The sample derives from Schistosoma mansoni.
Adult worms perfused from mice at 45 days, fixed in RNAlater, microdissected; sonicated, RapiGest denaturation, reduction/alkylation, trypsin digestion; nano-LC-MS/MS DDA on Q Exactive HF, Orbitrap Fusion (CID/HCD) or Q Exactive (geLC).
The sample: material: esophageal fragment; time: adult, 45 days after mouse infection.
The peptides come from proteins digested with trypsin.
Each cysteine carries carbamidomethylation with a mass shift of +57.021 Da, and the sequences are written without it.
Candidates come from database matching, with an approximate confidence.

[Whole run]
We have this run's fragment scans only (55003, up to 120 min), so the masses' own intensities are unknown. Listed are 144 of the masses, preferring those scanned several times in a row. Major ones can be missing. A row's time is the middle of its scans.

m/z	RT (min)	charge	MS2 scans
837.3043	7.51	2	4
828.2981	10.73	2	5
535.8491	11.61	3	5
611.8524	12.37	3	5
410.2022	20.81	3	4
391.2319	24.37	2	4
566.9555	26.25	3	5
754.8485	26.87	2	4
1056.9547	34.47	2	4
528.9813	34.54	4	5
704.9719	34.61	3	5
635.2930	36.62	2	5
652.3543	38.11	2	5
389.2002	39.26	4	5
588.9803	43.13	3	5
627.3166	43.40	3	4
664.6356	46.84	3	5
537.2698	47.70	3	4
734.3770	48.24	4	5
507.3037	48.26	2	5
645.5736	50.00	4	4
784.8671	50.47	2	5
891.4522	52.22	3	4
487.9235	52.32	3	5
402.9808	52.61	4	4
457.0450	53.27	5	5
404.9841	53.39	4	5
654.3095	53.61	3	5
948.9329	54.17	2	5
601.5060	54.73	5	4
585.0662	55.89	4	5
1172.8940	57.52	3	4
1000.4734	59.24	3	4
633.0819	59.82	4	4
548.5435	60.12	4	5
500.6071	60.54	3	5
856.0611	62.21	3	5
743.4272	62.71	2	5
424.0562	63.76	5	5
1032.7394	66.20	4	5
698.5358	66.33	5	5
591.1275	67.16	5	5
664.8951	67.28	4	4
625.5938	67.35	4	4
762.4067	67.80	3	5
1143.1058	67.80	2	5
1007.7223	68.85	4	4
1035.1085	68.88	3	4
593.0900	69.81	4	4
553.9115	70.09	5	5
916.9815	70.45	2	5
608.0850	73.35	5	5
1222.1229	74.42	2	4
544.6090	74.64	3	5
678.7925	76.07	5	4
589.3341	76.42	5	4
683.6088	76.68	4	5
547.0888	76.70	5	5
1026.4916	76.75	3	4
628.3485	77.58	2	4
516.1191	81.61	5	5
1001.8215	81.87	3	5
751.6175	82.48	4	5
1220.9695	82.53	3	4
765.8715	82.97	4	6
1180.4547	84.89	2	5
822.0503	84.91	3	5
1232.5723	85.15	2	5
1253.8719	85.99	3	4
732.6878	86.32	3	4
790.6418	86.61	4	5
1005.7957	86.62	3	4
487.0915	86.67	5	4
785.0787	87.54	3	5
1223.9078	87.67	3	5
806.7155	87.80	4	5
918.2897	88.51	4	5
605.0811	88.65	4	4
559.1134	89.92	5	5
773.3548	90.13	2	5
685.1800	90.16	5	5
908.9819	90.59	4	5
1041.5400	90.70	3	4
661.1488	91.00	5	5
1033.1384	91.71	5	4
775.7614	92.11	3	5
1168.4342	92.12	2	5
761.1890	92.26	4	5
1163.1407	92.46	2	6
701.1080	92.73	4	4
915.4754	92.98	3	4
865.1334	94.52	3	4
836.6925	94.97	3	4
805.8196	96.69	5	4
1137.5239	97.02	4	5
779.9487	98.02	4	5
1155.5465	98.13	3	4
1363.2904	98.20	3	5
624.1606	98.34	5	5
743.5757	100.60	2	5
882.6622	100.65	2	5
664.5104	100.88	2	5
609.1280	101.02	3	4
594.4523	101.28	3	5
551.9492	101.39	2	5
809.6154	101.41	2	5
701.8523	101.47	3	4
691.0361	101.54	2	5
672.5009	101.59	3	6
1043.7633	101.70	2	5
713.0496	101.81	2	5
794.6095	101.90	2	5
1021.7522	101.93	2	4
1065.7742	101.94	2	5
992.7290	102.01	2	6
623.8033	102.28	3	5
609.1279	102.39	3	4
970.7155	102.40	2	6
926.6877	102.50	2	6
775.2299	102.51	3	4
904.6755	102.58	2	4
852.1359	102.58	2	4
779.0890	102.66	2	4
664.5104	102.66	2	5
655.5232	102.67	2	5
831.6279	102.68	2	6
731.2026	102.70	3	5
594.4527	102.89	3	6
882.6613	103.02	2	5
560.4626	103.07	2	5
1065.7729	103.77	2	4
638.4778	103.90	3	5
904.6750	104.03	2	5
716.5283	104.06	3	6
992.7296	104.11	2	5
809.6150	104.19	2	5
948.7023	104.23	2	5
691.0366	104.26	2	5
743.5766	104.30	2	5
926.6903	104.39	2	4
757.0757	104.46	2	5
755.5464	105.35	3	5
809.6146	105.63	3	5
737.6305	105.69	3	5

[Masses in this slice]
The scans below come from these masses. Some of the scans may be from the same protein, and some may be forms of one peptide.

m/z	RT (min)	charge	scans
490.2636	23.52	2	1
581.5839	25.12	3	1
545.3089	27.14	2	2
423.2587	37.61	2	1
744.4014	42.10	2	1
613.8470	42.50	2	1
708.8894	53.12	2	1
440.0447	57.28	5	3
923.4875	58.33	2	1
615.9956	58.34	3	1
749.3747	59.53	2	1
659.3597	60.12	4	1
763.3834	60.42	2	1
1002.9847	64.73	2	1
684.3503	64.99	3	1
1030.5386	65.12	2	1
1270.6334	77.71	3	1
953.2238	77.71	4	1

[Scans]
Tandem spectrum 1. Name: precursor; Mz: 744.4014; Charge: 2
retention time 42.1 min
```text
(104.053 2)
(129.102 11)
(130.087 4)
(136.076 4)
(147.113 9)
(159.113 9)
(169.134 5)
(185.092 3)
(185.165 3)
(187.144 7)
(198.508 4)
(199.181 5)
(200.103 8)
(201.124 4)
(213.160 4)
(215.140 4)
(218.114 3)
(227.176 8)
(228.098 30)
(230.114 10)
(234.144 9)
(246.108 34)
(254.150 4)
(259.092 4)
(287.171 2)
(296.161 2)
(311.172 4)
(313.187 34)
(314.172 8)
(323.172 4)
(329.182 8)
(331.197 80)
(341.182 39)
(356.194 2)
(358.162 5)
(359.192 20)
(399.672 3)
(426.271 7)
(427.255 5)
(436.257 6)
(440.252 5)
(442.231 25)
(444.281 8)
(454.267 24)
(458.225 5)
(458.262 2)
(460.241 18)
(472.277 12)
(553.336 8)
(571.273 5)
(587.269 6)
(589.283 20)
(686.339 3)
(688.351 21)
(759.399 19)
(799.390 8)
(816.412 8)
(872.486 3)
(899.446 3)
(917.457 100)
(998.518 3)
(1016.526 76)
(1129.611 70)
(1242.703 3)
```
Peaks accounted for: y(1) +K = 147.113 | y(2) +S = 234.144 | y(3) +P = 331.197 | y(4) +E = 460.241 | y(5) +E = 589.283 | y(6) +V = 688.351 | y(7) +Q = 816.412 | y(8) +T = 917.457 | y(9) +V = 1016.526 | y(10) +L = 1129.611 | y(11) +I = 1242.703 | b(3) +SGT = 246.108 | b(4) +I = 359.192 | b(5) +L = 472.277 | y(1)-H2O = 129.102 | y(1)-NH3 = 130.087 | y(3)-H2O = 313.187 | y(3)-NH3 = 314.172 | y(4)-H2O = 442.231 | y(5)-H2O = 571.273 | y(7)-NH3 = 799.390 | y(8)-H2O = 899.446 | y(9)-H2O = 998.518 | b(3)-H2O = 228.098 | b(4)-H2O = 341.182 | b(5)-H2O = 454.267 | b(6)-H2O = 553.336 | a(3) = 218.114 | a(5) = 444.281 | int(PS) = 185.092 | int(LV-CO) = 185.165 | int(TI-CO) = 187.144 | int(IL-CO) = 199.181 | int(VT) = 201.124 | int(LV) = 213.160 | int(TI) = 215.140 | int(IL) = 227.176 | int(TQ) = 230.114 | int(EE) = 259.092 | int(VTQ-H2O) = 311.172 | int(VTQ) = 329.182 | int(VEE) = 358.162 | int(TQVE) = 458.225
Top hit: SGTILVTQVEEPSK
Confidence: very strong, 99%
Protein: mannose-1-phosphate guanylyltransferase (A0A3Q0KDS2)

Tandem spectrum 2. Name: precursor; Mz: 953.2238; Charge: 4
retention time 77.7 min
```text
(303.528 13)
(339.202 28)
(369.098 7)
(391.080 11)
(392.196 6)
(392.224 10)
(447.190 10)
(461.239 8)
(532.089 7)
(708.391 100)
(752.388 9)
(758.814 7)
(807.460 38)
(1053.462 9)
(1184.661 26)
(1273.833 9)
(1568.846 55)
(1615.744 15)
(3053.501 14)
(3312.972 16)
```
Peaks accounted for: y(6) = 708.391 | y(7) +V = 807.460 | y(10) +YTL = 1184.661 | b(4) = 447.190 | b(15) = 1615.744 | int(PLQ) = 339.202 | int(PYSL) = 461.239
Top hit: SMLDVNYGSLSHDPVPLQLGQDCVYTLVPYSLTK
Confidence: weak, 60%
Protein: Laminin subunit alpha-1 (A0A5K4FDV5), if the peptide is right

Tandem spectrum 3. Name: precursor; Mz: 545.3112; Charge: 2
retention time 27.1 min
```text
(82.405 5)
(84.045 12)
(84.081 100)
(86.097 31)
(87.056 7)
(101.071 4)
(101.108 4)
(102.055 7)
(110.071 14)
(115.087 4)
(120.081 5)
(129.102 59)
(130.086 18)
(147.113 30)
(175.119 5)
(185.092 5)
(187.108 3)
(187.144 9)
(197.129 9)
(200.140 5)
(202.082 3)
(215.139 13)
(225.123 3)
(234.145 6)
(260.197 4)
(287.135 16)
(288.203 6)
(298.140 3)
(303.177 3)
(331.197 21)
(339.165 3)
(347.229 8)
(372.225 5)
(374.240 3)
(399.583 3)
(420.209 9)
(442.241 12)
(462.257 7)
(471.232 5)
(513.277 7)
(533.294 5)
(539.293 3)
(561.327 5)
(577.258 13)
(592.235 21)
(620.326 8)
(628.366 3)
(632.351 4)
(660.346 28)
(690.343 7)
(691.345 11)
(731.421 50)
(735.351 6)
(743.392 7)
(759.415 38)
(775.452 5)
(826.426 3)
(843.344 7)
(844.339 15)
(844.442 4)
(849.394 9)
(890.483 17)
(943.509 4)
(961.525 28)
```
Peaks accounted for: y(1) +K = 147.113 | y(3) +TV = 347.229 | y(4) +D = 462.257 | y(5) +V = 561.327 | y(7) +TL = 775.452 | y(8) +D = 890.483 | y(9) +A = 961.525 | b(2) +KA = 200.140 | b(6) = 628.366 | b(7) +D = 743.392 | b(8) +T = 844.442 | b(9) +V = 943.509 | y(1)-H2O = 129.102 | y(1)-NH3 = 130.086 | b(3)-NH3 = 298.140 | b(8)-H2O = 826.426 | a(1) = 101.108 | immonium K-NH3 = 84.081 | immonium L/I = 86.097
Top hit: KADTLVDTVK
Confidence: very strong, 99%
Protein: Laminin subunit alpha-1 (A0A5K4FDV5)
Probably co-isolated: RVEGAFVPSK, charge 2, m/z 545.31; its peaks: y(2) = 234.145 | y(3) = 331.197 | b(4) = 442.241 | b(5) = 513.277 | b(6) = 660.346 | b(7) = 759.415

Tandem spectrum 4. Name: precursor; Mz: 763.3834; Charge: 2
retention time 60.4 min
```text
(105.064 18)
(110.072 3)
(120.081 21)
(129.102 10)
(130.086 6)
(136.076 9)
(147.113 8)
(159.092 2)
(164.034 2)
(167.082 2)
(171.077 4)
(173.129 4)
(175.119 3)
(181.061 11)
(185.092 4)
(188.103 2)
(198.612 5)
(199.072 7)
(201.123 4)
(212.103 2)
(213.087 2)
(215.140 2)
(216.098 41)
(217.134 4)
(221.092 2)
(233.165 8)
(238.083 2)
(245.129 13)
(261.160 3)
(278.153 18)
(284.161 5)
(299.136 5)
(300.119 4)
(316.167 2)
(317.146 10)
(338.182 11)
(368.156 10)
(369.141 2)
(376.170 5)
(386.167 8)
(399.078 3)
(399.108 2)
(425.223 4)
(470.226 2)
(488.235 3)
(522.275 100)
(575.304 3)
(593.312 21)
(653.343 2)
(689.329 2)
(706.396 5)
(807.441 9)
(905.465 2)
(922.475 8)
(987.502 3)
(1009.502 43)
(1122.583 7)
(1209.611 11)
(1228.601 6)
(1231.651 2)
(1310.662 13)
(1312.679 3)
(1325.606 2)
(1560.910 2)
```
Peaks accounted for: y(1) +K = 147.113 | y(2) +M = 278.153 | y(3) +F = 425.223 | y(4) +P = 522.275 | y(5) +A = 593.312 | y(6) +L = 706.396 | y(7) +T = 807.441 | y(8) +D = 922.475 | y(9) +S = 1009.502 | y(10) +I = 1122.583 | y(11) +S = 1209.611 | y(12) +T = 1310.662 | b(2) +SQ = 216.098 | b(3) +T = 317.146 | y(1)-H2O = 129.102 | y(1)-NH3 = 130.086 | b(2)-NH3 = 199.072 | b(3)-H2O = 299.136 | b(3)-NH3 = 300.119 | b(4)-H2O = 386.167 | a(2) = 188.103 | int(SI-CO) = 173.129 | int(SI) = 201.123 | int(TL) = 215.140 | int(PF-CO) = 217.134 | int(PF) = 245.129 | int(APF) = 316.167 | int(PFM) = 376.170 | immonium F = 120.081
Top hit: SQTSISDTLAPFMK
Confidence: very strong, 99%
Protein: Laminin subunit alpha-1 (A0A5K4FDV5)

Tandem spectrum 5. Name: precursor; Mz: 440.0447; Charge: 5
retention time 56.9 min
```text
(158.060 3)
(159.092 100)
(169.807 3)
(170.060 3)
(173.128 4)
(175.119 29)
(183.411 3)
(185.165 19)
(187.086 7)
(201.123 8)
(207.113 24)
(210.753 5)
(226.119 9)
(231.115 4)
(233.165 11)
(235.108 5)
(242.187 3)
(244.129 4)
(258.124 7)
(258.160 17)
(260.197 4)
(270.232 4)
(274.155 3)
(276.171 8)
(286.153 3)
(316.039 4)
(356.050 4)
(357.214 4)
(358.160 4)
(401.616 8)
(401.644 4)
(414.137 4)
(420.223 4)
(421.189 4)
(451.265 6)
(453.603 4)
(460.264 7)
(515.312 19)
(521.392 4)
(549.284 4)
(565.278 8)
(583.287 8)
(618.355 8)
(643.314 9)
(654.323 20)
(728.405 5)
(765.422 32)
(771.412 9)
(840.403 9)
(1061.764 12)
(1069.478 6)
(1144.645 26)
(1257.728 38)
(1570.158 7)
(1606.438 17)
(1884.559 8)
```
Peaks accounted for: nothing assigned
Top hit: no confident match

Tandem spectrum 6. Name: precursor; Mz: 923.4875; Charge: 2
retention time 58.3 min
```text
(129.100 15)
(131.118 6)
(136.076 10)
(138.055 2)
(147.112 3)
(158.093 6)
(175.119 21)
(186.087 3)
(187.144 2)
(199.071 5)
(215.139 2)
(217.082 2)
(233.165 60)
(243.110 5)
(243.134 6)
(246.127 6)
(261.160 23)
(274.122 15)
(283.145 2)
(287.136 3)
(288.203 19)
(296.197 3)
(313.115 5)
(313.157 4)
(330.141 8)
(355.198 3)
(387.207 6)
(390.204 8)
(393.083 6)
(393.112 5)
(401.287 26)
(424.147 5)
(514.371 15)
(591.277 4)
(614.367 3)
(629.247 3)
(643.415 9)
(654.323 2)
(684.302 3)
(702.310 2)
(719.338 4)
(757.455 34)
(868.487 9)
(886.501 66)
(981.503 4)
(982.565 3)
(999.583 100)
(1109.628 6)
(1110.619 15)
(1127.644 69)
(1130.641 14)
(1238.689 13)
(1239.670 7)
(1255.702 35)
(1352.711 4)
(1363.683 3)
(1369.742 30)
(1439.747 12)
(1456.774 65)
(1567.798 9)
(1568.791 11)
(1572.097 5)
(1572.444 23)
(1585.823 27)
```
Peaks accounted for: y(1) +R = 175.119 | y(2) +L = 288.203 | y(3) +I = 401.287 | y(4) +I = 514.371 | y(5) +E = 643.415 | y(6) +N = 757.455 | y(7) +E = 886.501 | y(8) +L = 999.583 | y(9) +Q = 1127.644 | y(10) +Q = 1255.702 | y(11) +N = 1369.742 | y(12) +S = 1456.774 | y(13) +E = 1585.823 | b(2) +FI = 261.160 | b(3) +E = 390.204 | b(5) +SN = 591.277 | b(6) +Q = 719.338 | y(1)-NH3 = 158.093 | y(7)-H2O = 868.487 | y(8)-NH3 = 982.565 | y(9)-H2O = 1109.628 | y(9)-NH3 = 1110.619 | y(11)-NH3 = 1352.711 | y(12)-NH3 = 1439.747 | y(13)-H2O = 1567.798 | y(13)-NH3 = 1568.791 | b(6)-NH3 = 702.310 | a(2) = 233.165 | int(ES-H2O) = 199.071 | int(IE-CO) = 215.139 | int(ES) = 217.082 | int(NQ) = 243.110 | int(IE) = 243.134 | int(SNQ) = 330.141
Top hit: FIESNQQLENEIILR
Confidence: very strong, 99%
Protein: Laminin subunit alpha-1 (A0A5K4FDV5)

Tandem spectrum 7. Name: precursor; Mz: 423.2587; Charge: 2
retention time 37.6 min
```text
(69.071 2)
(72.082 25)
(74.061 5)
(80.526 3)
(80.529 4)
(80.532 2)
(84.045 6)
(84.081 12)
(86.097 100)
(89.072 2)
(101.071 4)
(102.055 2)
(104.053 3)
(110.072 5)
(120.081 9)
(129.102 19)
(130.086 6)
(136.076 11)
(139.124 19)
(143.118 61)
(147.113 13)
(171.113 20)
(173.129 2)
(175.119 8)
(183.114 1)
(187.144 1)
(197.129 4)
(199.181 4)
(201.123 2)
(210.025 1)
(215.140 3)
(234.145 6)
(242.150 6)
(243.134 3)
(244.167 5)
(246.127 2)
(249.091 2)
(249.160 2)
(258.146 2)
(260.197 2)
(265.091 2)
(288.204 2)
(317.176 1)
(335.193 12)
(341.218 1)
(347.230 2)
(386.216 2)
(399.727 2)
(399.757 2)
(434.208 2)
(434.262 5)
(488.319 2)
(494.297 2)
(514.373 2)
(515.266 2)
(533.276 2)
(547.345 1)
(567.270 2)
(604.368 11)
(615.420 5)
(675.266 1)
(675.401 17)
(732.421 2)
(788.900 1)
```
Peaks accounted for: y(1) +K = 147.113 | y(2) +S = 234.145 | y(3) +T = 335.193 | y(4) +V = 434.262 | y(5) +L = 547.345 | y(6) +G = 604.368 | y(7) +A = 675.401 | b(2) +GL = 171.113 | b(3) +A = 242.150 | y(1)-H2O = 129.102 | y(1)-NH3 = 130.086 | a(2) = 143.118 | int(VT-CO) = 173.129 | int(VT-H2O) = 183.114 | int(VT) = 201.123 | int(AGLV) = 341.218 | immonium V = 72.082 | immonium T = 74.061 | immonium K-NH3 = 84.081 | immonium L/I = 86.097
Top hit: GLAGLVTSK
Confidence: very strong, 99%
Protein: Laminin subunit alpha-1 (A0A5K4FDV5)
Probably co-isolated: GKTM[Oxidation]VLQFTVK, charge 3, m/z 423.24; its peaks: y(3) = 347.230 | b(4) = 434.208 | y(4) = 494.297 | b(5) = 533.276

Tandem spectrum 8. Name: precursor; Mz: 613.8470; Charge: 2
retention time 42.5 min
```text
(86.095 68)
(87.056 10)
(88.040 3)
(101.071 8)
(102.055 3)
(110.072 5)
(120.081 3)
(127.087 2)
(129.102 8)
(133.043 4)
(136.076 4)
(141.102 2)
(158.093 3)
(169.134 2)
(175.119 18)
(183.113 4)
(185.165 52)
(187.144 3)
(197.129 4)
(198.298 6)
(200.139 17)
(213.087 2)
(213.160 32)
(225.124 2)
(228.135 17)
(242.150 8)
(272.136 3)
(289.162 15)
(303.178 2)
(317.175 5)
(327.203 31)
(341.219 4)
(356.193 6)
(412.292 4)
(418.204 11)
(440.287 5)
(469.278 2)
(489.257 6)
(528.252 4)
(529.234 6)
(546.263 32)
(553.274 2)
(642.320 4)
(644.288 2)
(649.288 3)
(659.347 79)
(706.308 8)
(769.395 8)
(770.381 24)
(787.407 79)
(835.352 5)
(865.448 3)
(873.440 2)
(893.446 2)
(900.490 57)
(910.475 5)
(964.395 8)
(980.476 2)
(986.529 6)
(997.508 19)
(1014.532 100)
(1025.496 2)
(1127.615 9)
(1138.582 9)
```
Peaks accounted for: y(1) +R = 175.119 | y(2) +N = 289.162 | y(3) +E = 418.204 | y(4) +Q = 546.263 | y(5) +L = 659.347 | y(6) +Q = 787.407 | y(7) +L = 900.490 | y(8) +N = 1014.532 | y(9) +L = 1127.615 | b(2) +VL = 213.160 | b(3) +N = 327.203 | b(4) +L = 440.287 | y(1)-NH3 = 158.093 | y(2)-NH3 = 272.136 | y(4)-H2O = 528.252 | y(4)-NH3 = 529.234 | y(5)-NH3 = 642.320 | y(6)-H2O = 769.395 | y(6)-NH3 = 770.381 | y(8)-NH3 = 997.508 | a(2) = 185.165 | a(4) = 412.292 | int(LN-CO) = 200.139 | int(LN) = 228.135 | int(LQ) = 242.150 | int(LNL) = 341.219 | int(NLQ) = 356.193 | int(LNLQ) = 469.278 | immonium L/I = 86.095 | immonium N = 87.056 | immonium Q = 101.071 | immonium E = 102.055
Top hit: VLNLQLQENR
Confidence: very strong, 99%
Protein: Laminin subunit alpha-1 (A0A5K4FDV5)

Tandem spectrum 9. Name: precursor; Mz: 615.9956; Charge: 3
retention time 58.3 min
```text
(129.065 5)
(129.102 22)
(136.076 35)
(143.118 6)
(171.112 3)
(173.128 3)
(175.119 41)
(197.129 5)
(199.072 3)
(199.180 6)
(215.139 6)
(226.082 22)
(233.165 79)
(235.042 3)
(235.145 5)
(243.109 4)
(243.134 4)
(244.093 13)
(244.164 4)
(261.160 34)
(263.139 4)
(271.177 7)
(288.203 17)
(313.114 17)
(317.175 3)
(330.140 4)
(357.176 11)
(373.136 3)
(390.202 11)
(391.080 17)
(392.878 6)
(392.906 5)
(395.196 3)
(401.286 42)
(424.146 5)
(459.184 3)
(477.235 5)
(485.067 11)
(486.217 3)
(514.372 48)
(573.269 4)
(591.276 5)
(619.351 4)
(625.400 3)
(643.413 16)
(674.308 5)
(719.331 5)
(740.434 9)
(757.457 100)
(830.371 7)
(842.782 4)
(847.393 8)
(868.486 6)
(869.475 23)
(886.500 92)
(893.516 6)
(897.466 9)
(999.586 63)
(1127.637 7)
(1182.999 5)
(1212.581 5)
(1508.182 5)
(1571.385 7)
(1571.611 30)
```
The same neutral mass as scan 6, at another charge and at about the same time. Recurring here: that scan's y(2), y(3), y(4), y(5), y(6), y(7), y(8) and y(9).
Peaks accounted for: y(1) +R = 175.119 | y(2) +L = 288.203 | y(3) +I = 401.286 | y(4) +I = 514.372 | y(5) +E = 643.413 | y(6) +N = 757.457 | y(7) +E = 886.500 | y(8) +L = 999.586 | y(9) +Q = 1127.637 | b(2) +FI = 261.160 | b(3) +E = 390.202 | b(4) +S = 477.235 | b(5) +N = 591.276 | b(6) +Q = 719.331 | b(7) +Q = 847.393 | y(2)-NH3 = 271.177 | y(5)-H2O = 625.400 | y(6)-NH3 = 740.434 | y(7)-H2O = 868.486 | y(7)-NH3 = 869.475 | y(10)-H2O(2+) = 619.351 | b(5)-H2O = 573.269 | b(7)-NH3 = 830.371 | a(2) = 233.165 | int(IE-CO) = 215.139 | int(EN-H2O) = 226.082 | int(NQ) = 243.109 | int(IE) = 243.134 | int(EN) = 244.093 | int(SNQ) = 330.140 | int(LEN) = 357.176 | int(ENE) = 373.136 | int(ESNQ) = 459.184 | int(LENE) = 486.217
Top hit: FIESNQQLENEIILR
Confidence: very strong, 99%
Protein: Laminin subunit alpha-1 (A0A5K4FDV5)

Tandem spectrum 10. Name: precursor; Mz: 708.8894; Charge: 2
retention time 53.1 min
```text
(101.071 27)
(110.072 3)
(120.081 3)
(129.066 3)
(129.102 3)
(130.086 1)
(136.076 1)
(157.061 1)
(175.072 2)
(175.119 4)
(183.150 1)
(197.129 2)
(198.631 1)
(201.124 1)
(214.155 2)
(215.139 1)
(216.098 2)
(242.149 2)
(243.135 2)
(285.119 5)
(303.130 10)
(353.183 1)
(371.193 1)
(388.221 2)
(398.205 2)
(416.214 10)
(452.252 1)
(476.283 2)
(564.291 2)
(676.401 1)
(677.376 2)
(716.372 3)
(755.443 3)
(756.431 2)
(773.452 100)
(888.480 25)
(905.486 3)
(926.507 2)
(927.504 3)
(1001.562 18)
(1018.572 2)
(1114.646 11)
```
Peaks accounted for: y(1) +R = 175.119 | y(4) +SLT = 476.283 | y(6) +SL = 676.401 | y(7) +P = 773.452 | y(8) +D = 888.480 | y(9) +I = 1001.562 | y(10) +L = 1114.646 | b(2) +SS = 175.072 | b(3) +Q = 303.130 | b(4) +L = 416.214 | y(7)-H2O = 755.443 | y(7)-NH3 = 756.431 | b(2)-H2O = 157.061 | b(3)-H2O = 285.119 | b(4)-H2O = 398.205 | a(4) = 388.221 | int(LT-H2O) = 197.129 | int(SL) = 201.124 | int(QL-CO) = 214.155 | int(LT) = 215.139 | int(SQ) = 216.098 | int(QL) = 242.149 | immonium Q = 101.071
Top hit: SSQLIDPSLSLTR
Confidence: very strong, 99%
Protein: Laminin subunit alpha-1 (A0A5K4FDV5)

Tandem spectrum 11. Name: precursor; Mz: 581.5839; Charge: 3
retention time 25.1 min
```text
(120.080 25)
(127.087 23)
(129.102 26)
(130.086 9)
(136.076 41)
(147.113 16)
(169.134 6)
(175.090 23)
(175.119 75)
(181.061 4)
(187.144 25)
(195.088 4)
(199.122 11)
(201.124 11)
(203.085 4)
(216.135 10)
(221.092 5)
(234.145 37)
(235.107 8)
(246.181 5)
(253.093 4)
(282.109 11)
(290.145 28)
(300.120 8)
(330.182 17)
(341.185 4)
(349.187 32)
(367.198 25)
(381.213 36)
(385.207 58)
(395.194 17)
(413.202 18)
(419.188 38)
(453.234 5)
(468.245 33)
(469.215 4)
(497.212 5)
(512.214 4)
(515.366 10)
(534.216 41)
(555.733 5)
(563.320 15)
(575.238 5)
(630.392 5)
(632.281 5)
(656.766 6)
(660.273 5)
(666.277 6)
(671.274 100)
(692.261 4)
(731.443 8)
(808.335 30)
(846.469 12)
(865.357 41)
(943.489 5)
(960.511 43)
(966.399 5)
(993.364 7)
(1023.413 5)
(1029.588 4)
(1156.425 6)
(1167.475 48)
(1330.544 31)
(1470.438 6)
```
Peaks accounted for: y(1) +R = 175.119 | y(2) +D = 290.145 | y(3) +E = 419.188 | y(4) +D = 534.216 | y(5) +H = 671.274 | y(6) +H = 808.335 | y(7) +G = 865.357 | y(8) +T = 966.399 | y(9) +G = 1023.413 | y(9)(2+) = 512.214 | y(10)(2+) +S = 555.733 | y(11) +G = 1167.475 | y(12) +Y = 1330.544 | b(3) +[Gln->pyro-Glu]-QST = 300.120 | b(4) +I = 413.202 | y(11)-H2O(2+) = 575.238 | y(12)-H2O(2+) = 656.766 | b(2)-H2O = 181.061 | b(3)-H2O = 282.109 | b(4)-H2O = 395.194 | a(4) = 385.207 | int(GH) = 195.088 | int(YG) = 221.092 | int(HD) = 253.093 | immonium Y = 136.076
Top hit: [Gln->pyro-Glu]-QSTIYGSGTGHHDEDR
Confidence: very strong, 99%
Protein: Laminin subunit alpha-1 (A0A5K4FDV5)

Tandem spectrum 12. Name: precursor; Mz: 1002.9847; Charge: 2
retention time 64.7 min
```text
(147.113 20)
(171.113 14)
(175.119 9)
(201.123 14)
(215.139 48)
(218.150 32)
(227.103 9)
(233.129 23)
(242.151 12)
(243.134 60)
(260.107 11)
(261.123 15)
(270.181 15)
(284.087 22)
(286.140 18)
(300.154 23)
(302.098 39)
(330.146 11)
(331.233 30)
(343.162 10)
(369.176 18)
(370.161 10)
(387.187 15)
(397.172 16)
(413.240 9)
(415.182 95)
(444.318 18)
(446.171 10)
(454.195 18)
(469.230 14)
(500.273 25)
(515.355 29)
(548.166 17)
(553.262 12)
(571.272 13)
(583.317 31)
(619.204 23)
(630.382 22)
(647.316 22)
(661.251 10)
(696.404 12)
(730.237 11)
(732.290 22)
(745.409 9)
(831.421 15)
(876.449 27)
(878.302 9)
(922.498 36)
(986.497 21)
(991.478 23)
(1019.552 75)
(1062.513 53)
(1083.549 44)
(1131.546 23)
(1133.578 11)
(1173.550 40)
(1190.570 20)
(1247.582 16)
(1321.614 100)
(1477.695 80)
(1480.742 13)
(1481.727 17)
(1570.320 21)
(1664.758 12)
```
Peaks accounted for: nothing assigned
Top hit: no reliable match

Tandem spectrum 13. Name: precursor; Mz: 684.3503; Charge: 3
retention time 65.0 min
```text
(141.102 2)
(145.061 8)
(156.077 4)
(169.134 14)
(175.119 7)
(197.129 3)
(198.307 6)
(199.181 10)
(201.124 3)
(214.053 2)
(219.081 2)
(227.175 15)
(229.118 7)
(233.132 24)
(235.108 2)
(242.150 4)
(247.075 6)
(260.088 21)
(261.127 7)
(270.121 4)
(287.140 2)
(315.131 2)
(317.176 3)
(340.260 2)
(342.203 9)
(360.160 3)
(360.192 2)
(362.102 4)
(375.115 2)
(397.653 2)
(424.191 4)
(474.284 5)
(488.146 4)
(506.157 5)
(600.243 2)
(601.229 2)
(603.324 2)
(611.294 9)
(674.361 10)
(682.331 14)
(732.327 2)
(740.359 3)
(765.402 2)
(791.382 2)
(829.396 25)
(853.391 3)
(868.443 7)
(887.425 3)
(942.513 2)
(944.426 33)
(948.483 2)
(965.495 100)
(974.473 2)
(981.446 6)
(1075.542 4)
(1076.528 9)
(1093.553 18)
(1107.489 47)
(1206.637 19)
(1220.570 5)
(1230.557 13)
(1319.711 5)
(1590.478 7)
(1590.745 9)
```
Peaks accounted for: y(1) +R = 175.119 | y(3) +WI = 474.284 | y(4) +E = 603.324 | y(5) +A = 674.361 | y(7) +GH = 868.443 | y(8) +P = 965.495 | y(9) +Q = 1093.553 | y(10) +I = 1206.637 | y(11) +I = 1319.711 | b(2) +SG = 145.061 | b(3) +D = 260.088 | b(5) +MD = 506.157 | b(7) +LL = 732.327 | y(9)-H2O = 1075.542 | y(9)-NH3 = 1076.528 | b(5)-H2O = 488.146 | b(6)-H2O = 601.229 | int(LL-CO) = 199.181 | int(DL-CO) = 201.124 | int(DM-CO) = 219.081 | int(LL) = 227.175 | int(DL) = 229.118 | int(IQ) = 242.150 | int(DM) = 247.075 | int(LLI) = 340.260 | int(DLL) = 342.203 | int(MDL) = 360.160 | int(DMD) = 362.102
Top hit: SGDMDLLIIQPGHAEWIR
Confidence: very strong, 99%
Protein: Laminin subunit alpha-1 (A0A5K4FDV5)
Probably co-isolated: M[Oxidation]LYDFASWYR, charge 2, m/z 684.31; its peaks: b(2) = 261.127 | b(3) = 424.191 | y(4) = 611.294 | y(5) = 682.331 | y(6) = 829.396 | y(7) = 944.426 | y(8) = 1107.489 | y(9) = 1220.570

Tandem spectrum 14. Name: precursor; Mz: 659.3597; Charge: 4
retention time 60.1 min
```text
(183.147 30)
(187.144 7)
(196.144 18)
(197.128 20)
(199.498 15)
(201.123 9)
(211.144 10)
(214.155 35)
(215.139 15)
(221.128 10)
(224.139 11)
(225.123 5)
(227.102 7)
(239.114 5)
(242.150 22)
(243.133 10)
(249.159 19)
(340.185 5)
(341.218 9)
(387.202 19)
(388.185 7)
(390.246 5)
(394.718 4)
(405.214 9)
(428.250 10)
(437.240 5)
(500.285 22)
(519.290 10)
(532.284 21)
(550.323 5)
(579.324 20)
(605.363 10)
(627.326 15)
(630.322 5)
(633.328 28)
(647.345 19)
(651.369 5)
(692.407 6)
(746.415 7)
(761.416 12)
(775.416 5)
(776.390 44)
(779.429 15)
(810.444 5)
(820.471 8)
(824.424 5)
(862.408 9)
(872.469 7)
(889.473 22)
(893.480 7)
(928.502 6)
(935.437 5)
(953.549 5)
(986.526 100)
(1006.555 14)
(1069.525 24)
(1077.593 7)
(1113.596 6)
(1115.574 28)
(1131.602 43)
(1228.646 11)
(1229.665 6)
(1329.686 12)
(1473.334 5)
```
Peaks accounted for: y(3) +SKR = 390.246 | y(4) +E = 519.290 | y(5) +Q = 647.345 | y(6) +E = 776.390 | y(7) +I = 889.473 | y(8) +P = 986.526 | y(9) +E = 1115.574 | y(10) +I = 1228.646 | y(11) +T = 1329.686 | b(2) +QI = 242.150 | b(3) +Y = 405.214 | y(5)-NH3 = 630.322 | b(2)-H2O = 224.139 | b(2)-NH3 = 225.123 | b(3)-H2O = 387.202 | b(3)-NH3 = 388.185 | b(4)-H2O = 500.285 | b(7)-NH3 = 824.424 | a(2) = 214.155 | int(IT-CO) = 187.144 | int(IT-H2O) = 197.128 | int(IP) = 211.144 | int(IT) = 215.139 | int(PE) = 227.102 | int(TH) = 239.114 | int(EL) = 243.133 | int(PEL) = 340.185 | int(IPPE) = 437.240 | int(PPELI) = 550.323 | int(PPELIT) = 651.369
Top hit: QIYIPPELITHTIEPIEQESKR
Confidence: very strong, 99%
Protein: Laminin subunit alpha-1 (A0A5K4FDV5)

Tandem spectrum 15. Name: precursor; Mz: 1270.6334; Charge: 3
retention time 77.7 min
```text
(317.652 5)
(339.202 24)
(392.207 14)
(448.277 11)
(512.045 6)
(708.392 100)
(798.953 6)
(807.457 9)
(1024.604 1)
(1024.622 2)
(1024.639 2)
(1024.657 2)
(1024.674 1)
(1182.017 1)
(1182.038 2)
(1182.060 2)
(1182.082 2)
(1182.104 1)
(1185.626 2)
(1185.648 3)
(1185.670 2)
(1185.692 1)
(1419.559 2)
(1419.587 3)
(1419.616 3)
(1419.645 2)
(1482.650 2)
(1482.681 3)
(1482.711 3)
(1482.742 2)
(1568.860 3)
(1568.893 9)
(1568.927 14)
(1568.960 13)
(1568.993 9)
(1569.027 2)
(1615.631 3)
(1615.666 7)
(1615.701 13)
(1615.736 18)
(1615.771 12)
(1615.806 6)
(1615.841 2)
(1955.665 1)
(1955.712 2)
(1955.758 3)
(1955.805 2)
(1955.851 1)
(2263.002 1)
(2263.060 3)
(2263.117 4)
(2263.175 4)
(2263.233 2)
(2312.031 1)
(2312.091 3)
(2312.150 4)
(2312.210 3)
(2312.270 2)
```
Peaks accounted for: y(4) = 448.277 | y(6) +PY = 708.392 | y(7) +V = 807.457 | b(13) = 1419.616 | b(15) +PV = 1615.736 | int(PLQ) = 339.202
Top hit: SMLDVNYGSLSHDPVPLQLGQDCVYTLVPYSLTK
Confidence: weak, 60%
Protein: Laminin subunit alpha-1 (A0A5K4FDV5), if the peptide is right

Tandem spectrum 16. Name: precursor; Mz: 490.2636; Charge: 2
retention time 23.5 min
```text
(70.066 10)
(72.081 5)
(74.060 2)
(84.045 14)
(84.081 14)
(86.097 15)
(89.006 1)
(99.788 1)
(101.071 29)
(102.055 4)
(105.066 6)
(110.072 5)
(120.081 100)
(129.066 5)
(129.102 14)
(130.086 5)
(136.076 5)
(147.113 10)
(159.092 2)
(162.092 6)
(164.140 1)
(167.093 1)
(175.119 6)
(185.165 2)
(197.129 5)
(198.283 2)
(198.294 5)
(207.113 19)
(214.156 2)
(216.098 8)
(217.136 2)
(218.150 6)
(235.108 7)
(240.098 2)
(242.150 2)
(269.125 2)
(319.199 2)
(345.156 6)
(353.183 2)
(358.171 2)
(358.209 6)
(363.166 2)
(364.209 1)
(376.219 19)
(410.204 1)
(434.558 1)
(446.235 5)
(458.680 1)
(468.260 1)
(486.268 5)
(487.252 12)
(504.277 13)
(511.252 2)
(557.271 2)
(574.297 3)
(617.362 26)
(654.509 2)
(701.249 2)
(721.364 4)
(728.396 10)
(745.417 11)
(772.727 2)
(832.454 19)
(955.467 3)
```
Peaks accounted for: y(1) +K = 147.113 | y(2) +A = 218.150 | y(3) +T = 319.199 | y(4) +G = 376.219 | y(5) +Q = 504.277 | y(6) +I = 617.362 | y(7) +Q = 745.417 | y(8) +S = 832.454 | b(2) +FS = 235.108 | b(3) +Q = 363.166 | y(1)-H2O = 129.102 | y(1)-NH3 = 130.086 | y(4)-H2O = 358.209 | y(5)-H2O = 486.268 | y(5)-NH3 = 487.252 | y(7)-NH3 = 728.396 | y(7)-H2O(2+) = 364.209 | b(3)-H2O = 345.156 | a(2) = 207.113 | int(QI-CO) = 214.156 | int(SQ) = 216.098 | int(QI) = 242.150 | int(QGTA) = 358.171 | immonium T = 74.060 | immonium Q-NH3 = 84.045 | immonium K-NH3 = 84.081 | immonium L/I = 86.097 | immonium Q = 101.071 | immonium F = 120.081
Top hit: FSQIQGTAK
Confidence: very strong, 99%
Protein: Laminin subunit alpha-1 (A0A5K4FDV5)

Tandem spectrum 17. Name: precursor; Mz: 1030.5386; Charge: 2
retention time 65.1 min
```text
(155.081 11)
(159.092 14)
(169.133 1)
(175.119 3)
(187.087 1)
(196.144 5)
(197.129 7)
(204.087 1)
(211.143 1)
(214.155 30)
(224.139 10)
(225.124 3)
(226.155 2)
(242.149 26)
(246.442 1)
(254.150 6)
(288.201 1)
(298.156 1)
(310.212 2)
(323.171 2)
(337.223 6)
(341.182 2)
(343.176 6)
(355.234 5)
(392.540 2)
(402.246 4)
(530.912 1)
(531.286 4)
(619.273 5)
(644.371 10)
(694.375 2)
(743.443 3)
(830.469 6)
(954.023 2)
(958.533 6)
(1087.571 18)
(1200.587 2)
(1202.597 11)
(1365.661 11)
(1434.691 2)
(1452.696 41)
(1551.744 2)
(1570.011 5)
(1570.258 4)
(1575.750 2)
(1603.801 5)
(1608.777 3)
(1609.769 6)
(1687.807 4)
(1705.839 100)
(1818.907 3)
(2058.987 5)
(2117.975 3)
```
Peaks accounted for: y(1) +R = 175.119 | y(2) +I = 288.201 | y(3) +N = 402.246 | y(4) +E = 531.286 | y(5) +L = 644.371 | y(6) +V = 743.443 | y(7) +S = 830.469 | y(8) +Q = 958.533 | y(9) +E = 1087.571 | y(10) +D = 1202.597 | y(11) +Y = 1365.661 | y(12) +S = 1452.696 | y(13) +V = 1551.744 | y(14) +G = 1608.777 | y(15) +P = 1705.839 | y(16) +I = 1818.907 | b(2) +QI = 242.149 | b(3) +I = 355.234 | y(12)-H2O = 1434.691 | y(15)-H2O = 1687.807 | b(2)-H2O = 224.139 | b(2)-NH3 = 225.124 | b(3)-H2O = 337.223 | a(2) = 214.155 | int(PG) = 155.081 | int(IP) = 211.143 | int(PGV) = 254.150 | int(PGVS) = 341.182 | int(PGVSYD) = 619.273
Top hit: QIIPGVSYDEQSVLENIR
Confidence: very strong, 99%
Protein: Laminin subunit alpha-1 (A0A5K4FDV5)

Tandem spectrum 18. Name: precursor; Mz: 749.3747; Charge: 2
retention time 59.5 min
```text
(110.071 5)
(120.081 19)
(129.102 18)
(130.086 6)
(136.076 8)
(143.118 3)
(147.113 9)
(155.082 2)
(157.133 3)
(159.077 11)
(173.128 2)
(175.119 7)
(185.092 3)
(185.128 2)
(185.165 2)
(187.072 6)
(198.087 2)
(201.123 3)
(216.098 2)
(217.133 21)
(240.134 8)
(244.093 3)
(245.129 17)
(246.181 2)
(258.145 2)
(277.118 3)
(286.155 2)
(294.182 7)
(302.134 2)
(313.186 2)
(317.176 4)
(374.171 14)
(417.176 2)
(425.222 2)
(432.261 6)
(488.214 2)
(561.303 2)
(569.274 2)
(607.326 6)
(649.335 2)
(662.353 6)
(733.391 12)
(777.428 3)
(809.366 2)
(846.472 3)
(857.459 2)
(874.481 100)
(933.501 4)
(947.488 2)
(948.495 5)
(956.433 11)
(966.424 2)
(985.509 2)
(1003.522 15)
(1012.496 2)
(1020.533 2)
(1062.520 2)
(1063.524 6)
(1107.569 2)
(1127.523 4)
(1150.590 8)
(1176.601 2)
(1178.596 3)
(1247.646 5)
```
Peaks accounted for: y(1) +R = 175.119 | y(5) = 607.326 | y(7) +GI = 777.428 | y(8) +P = 874.481 | y(9) +E = 1003.522 | y(10) +F = 1150.590 | y(11) +P = 1247.646 | y(8)-NH3 = 857.459 | y(9)-H2O = 985.509 | int(PG) = 155.082 | int(IS-CO) = 173.128 | int(SP) = 185.092 | int(IS) = 201.123 | int(PF-CO) = 217.133 | int(GIS-H2O) = 240.134 | int(PF) = 245.129 | int(GIS) = 258.145 | int(FE) = 277.118 | int(PFE) = 374.171 | immonium F = 120.081 | immonium Y = 136.076
Top hit: YSPFEPGISMTIR
Confidence: very strong, 99%
Protein: Laminin subunit alpha-1 (A0A5K4FDV5)

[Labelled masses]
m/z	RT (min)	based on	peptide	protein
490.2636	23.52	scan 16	FSQIQGTAK	Laminin subunit alpha-1 (A0A5K4FDV5)
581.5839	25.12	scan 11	[Gln->pyro-Glu]-QSTIYGSGTGHHDEDR	Laminin subunit alpha-1 (A0A5K4FDV5)
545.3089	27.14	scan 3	KADTLVDTVK	Laminin subunit alpha-1 (A0A5K4FDV5)
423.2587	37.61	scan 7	GLAGLVTSK	Laminin subunit alpha-1 (A0A5K4FDV5)
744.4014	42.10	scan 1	SGTILVTQVEEPSK	mannose-1-phosphate guanylyltransferase (A0A3Q0KDS2)
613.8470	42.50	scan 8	VLNLQLQENR	Laminin subunit alpha-1 (A0A5K4FDV5)
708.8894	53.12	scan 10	SSQLIDPSLSLTR	Laminin subunit alpha-1 (A0A5K4FDV5)
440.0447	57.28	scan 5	unknown	-
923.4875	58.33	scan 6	FIESNQQLENEIILR	Laminin subunit alpha-1 (A0A5K4FDV5)
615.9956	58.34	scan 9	FIESNQQLENEIILR	Laminin subunit alpha-1 (A0A5K4FDV5)
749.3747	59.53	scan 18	YSPFEPGISMTIR	Laminin subunit alpha-1 (A0A5K4FDV5)
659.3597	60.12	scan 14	QIYIPPELITHTIEPIEQESKR	Laminin subunit alpha-1 (A0A5K4FDV5)
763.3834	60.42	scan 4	SQTSISDTLAPFMK	Laminin subunit alpha-1 (A0A5K4FDV5)
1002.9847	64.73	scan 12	unknown	-
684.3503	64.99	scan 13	SGDMDLLIIQPGHAEWIR	Laminin subunit alpha-1 (A0A5K4FDV5)
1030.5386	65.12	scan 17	QIIPGVSYDEQSVLENIR	Laminin subunit alpha-1 (A0A5K4FDV5)
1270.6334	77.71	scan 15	SMLDVNYGSLSHDPVPLQLGQDCVYTLVPYSLTK (uncertain)	Laminin subunit alpha-1 (A0A5K4FDV5), if the peptide is right
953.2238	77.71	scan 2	SMLDVNYGSLSHDPVPLQLGQDCVYTLVPYSLTK (uncertain)	Laminin subunit alpha-1 (A0A5K4FDV5), if the peptide is right

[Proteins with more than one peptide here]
- Scans 3, 4, 6, 7, 8, 9, 10, 11, 13, 14, 16, 17 and 18: 12 peptides of Laminin subunit alpha-1 (A0A5K4FDV5). These scans cover residues 1906-1920, 2093-2102, 2160-2181, 2346-2354, 2668-2680, 2788-2803, 2937-2949, 2957-2974, 3185-3193, 3220-3237, 3420-3429 and 3598-3611 of its 3681 residues. Scans 2 and 15 may belong here too.